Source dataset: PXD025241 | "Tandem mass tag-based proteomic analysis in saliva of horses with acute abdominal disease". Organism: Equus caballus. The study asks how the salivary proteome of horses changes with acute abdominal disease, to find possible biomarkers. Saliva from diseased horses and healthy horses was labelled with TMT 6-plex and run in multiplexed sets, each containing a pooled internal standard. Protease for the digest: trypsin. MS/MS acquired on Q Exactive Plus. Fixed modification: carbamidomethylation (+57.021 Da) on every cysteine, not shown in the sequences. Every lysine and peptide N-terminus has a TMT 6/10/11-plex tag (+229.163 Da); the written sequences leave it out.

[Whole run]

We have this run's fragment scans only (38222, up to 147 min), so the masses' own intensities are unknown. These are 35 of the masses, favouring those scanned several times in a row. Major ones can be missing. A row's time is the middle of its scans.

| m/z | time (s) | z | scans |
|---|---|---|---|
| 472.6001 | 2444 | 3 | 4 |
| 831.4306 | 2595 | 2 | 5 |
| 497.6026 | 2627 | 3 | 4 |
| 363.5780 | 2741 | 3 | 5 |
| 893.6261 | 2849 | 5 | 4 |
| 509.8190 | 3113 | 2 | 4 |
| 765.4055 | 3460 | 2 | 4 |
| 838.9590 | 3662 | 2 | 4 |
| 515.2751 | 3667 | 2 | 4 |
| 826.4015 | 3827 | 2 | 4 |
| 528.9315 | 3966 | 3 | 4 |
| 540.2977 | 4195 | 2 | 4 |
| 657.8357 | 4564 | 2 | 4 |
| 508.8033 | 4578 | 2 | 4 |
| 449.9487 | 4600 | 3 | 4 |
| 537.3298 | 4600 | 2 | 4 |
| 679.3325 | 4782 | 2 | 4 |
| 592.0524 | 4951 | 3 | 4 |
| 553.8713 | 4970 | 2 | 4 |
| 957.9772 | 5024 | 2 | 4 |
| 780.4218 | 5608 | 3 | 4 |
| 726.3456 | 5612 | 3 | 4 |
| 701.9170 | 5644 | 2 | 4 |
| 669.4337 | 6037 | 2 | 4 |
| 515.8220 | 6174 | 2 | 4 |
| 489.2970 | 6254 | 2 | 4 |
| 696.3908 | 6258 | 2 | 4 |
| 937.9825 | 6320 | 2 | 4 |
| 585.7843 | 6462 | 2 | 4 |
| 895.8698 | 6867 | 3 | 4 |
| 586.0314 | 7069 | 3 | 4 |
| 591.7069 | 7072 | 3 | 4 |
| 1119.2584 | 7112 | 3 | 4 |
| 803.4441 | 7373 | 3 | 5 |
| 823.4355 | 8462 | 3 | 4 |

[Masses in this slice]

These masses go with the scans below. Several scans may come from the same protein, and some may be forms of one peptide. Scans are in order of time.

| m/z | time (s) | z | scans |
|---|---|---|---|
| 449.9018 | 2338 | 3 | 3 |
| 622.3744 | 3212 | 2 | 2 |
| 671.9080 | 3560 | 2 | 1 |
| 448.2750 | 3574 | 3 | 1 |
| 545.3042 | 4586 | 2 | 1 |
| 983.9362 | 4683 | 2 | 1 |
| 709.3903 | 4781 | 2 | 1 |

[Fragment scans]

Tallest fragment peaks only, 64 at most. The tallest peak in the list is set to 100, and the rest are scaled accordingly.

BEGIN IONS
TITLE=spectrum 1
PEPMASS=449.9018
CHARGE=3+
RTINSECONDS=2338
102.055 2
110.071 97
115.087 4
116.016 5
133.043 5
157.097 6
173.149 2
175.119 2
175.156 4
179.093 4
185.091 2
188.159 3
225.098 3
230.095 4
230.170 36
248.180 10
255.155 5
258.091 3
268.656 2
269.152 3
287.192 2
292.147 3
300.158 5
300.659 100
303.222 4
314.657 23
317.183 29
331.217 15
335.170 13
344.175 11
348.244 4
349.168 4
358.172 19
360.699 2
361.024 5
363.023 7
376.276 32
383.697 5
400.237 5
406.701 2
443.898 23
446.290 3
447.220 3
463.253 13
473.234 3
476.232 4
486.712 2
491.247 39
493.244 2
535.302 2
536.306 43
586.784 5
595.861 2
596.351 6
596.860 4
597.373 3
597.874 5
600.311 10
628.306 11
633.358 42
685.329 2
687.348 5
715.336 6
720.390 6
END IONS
Annotated peaks:
  376.28 y1
  536.31 y2
  268.66 y2++
  633.36 y3
  317.18 y3++
  720.39 y4
  360.70 y4++
  331.22 b1
  491.25 b2
  628.31 b3
  314.66 b3++
  715.34 b4
  358.17 b4++
  406.70 b5++
  486.71 b6++
  473.23 b2-H2O
  349.17 b4-H2O++
  303.22 a1
  463.25 a2
  600.31 a3
  687.35 a4
  443.90 parent-H2O+++
  157.10 int(SP-CO)
  185.09 int(SP)
  225.10 int(HS)
  230.10 int(PC-CO)
  258.09 int(PC)
  110.07 imm. H
  133.04 imm. C(cam)
  230.17 cleaved tag
Best match: TCHSPCK
ID confidence: very high

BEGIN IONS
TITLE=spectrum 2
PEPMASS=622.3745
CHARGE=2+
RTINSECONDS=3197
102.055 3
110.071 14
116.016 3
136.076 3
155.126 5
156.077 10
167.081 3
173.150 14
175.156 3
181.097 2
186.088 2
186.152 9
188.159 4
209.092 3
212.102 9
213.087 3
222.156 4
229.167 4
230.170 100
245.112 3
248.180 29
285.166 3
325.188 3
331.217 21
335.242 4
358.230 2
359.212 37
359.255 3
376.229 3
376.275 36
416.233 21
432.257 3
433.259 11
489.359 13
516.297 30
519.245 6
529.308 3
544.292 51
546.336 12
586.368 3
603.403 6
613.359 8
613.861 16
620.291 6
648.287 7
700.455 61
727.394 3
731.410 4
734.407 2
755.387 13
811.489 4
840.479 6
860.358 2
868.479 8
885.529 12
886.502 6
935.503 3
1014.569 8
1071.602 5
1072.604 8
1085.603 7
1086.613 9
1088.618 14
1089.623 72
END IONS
Annotated peaks:
  376.28 y1
  489.36 y2
  603.40 y3
  700.46 y4
  885.53 y6
  359.21 b1
  416.23 b2
  544.29 b3
  755.39 b5
  868.48 b6
  811.49 y5-NH3
  331.22 a1
  516.30 a3
  727.39 a5
  840.48 a6
  613.86 parent-NH3++
  186.09 int(GQ)
  212.10 int(PN)
  325.19 int(PNL)
  102.06 imm. E
  230.17 cleaved tag
Best match: EGQPNLK
ID confidence: very high

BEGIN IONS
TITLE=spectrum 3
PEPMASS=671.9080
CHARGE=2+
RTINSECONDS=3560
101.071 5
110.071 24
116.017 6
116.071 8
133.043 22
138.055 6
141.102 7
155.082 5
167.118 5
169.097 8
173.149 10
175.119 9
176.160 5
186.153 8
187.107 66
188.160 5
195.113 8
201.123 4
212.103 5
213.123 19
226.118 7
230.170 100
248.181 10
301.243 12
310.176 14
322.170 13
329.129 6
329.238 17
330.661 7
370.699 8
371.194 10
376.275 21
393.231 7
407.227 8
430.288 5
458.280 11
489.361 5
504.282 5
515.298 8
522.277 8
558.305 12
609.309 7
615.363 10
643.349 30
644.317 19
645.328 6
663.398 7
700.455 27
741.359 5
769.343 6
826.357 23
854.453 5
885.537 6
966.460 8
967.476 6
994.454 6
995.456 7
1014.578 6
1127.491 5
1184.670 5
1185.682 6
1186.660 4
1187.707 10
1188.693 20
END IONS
Against scan 2, this peptide measures about 99.07 Da heavier. Recurring here: scan 2's y1, y2, y4 and y6. Moved by the same mass: scan 2's b1 to 458.28 (b2 here), b2 to 515.30 (b3 here), b3 to 643.35 (b4 here), b5 to 854.45 (b6 here).
Annotated peaks:
  376.28 y1
  489.36 y2
  700.46 y4
  885.54 y6
  1014.58 y7
  329.24 b1
  458.28 b2
  515.30 b3
  643.35 b4
  854.45 b6
  301.24 a1
  430.29 a2
  615.36 a4
  663.40 parent-NH3++
  101.07 imm. Q
  230.17 cleaved tag
Best match: VEGQPNLK
ID confidence: very high

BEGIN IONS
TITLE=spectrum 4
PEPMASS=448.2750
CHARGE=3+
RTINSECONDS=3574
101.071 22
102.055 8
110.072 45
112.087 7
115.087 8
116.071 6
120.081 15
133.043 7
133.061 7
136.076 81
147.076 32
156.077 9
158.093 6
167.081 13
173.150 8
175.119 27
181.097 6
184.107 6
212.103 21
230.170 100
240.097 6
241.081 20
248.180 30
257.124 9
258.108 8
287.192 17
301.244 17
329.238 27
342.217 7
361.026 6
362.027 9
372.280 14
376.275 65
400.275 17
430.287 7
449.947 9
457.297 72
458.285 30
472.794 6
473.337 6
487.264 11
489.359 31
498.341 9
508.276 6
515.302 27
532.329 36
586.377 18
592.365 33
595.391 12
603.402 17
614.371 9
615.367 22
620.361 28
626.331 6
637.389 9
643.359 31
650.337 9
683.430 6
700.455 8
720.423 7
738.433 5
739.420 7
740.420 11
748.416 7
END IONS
Same neutral mass as scan 3, in a different charge state and at about the same time. Shared peaks include scan 3's b1, b2, b3, b4, y1, y2 and y4.
Annotated peaks:
  376.28 y1
  489.36 y2
  603.40 y3
  700.46 y4
  329.24 b1
  458.29 b2
  515.30 b3
  643.36 b4
  740.42 b5
  586.38 y3-NH3
  683.43 y4-NH3
  342.22 y4-NH3++
  626.33 b4-NH3
  301.24 a1
  430.29 a2
  615.37 a4
  101.07 imm. Q
  102.06 imm. E
  230.17 cleaved tag
Best match: VEGQPNLK
ID confidence: very high

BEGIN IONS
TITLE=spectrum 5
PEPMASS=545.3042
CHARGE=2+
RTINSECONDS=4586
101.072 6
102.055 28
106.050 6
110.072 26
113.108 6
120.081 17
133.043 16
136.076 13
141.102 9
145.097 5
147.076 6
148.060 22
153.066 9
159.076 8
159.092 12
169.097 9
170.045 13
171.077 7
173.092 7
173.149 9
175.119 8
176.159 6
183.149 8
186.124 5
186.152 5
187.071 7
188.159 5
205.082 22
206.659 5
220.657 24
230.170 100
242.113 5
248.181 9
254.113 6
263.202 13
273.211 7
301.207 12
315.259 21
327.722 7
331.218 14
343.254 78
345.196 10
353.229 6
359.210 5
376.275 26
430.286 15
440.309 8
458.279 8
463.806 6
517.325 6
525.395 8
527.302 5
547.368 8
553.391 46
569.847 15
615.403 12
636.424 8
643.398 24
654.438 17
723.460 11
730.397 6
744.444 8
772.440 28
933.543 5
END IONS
Annotated peaks:
  148.06 y1
  205.08 y2
  331.22 b1
  430.29 b2
  643.40 b4
  772.44 b5
  187.07 y2-H2O
  527.30 b3-NH3
  615.40 a4
  744.44 a5
  102.06 imm. E
  230.17 cleaved tag
Best match: TVNVELGE
ID confidence: very high

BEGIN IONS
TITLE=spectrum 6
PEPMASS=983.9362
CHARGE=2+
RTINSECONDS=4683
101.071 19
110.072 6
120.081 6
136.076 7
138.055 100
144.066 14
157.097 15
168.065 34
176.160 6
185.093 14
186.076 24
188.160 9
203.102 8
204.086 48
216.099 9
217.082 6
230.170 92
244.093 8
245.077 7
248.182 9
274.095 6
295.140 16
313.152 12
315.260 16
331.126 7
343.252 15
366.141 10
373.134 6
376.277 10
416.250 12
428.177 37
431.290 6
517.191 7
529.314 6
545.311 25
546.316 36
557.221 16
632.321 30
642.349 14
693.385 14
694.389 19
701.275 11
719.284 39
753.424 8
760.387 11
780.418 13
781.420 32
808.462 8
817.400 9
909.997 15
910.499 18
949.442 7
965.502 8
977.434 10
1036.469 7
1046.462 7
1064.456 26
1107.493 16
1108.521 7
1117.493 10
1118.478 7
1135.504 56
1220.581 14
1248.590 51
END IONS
Annotated peaks:
  719.28 y7
  416.25 b1
  632.32 b3
  760.39 b4
  817.40 b5
  977.43 b6
  1064.46 b7
  1135.50 b8
  1248.59 b9
  517.19 y5-H2O
  701.28 y7-H2O
  1046.46 b7-H2O
  1117.49 b8-H2O
  1118.48 b8-NH3
  949.44 a6
  1036.47 a7
  295.14 int(PSQ-H2O)
  313.15 int(PSQ)
  331.13 int(SQD)
  373.13 int(QDE)
  428.18 int(PSQD)
  557.22 int(PSQDE)
  101.07 imm. Q
  230.17 cleaved tag
Best match: WTDQGCSALPSQDEGS
ID confidence: very high

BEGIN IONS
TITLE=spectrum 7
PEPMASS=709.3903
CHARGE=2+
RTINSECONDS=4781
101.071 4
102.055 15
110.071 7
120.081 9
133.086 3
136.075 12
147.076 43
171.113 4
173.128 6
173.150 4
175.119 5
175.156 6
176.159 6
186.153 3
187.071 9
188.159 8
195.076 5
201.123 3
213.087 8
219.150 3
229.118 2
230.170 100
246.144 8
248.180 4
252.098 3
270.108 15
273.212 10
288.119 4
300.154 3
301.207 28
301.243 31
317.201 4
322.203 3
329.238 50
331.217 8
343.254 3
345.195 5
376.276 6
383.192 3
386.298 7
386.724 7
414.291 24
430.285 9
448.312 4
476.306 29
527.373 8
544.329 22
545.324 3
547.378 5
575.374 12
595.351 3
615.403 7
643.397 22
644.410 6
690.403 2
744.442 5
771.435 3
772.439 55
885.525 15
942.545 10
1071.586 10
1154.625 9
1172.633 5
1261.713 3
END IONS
Compared with scan 5, this peptide measures about 328.17 Da heavier. Shared peaks include that scan's b1, b2, b4 and b5.
Annotated peaks:
  147.08 y1
  246.14 y2
  331.22 b1
  430.29 b2
  544.33 b3
  643.40 b4
  772.44 b5
  885.53 b6
  942.55 b7
  1071.59 b8
  1172.63 b9
  229.12 y2-NH3
  1154.63 b9-H2O
  615.40 a4
  744.44 a5
  270.11 int(GET-H2O)
  288.12 int(GET)
  300.15 int(ELG)
  101.07 imm. Q
  102.06 imm. E
  230.17 cleaved tag
Best match: TVNVELGETVQ
ID confidence: very high

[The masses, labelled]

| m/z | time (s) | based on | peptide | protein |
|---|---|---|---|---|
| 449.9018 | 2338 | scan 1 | TCHSPCK | PIGR |
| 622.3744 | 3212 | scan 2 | EGQPNLK | PIGR |
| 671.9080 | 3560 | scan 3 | VEGQPNLK | PIGR |
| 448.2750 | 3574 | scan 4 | VEGQPNLK | PIGR |
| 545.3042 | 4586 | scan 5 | TVNVELGE | PIGR |
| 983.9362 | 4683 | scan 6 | WTDQGCSALPSQDEGS | PIGR |
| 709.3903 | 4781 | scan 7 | TVNVELGETVQ | PIGR |

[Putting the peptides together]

- Scans 1, 2, 3, 4, 5, 6 and 7: 6 peptides of Polymeric immunoglobulin receptor (PIGR, A0A9L0T780). These scans cover residues 560-567, 571-581, 583-589 and 600-615 of its 862 residues.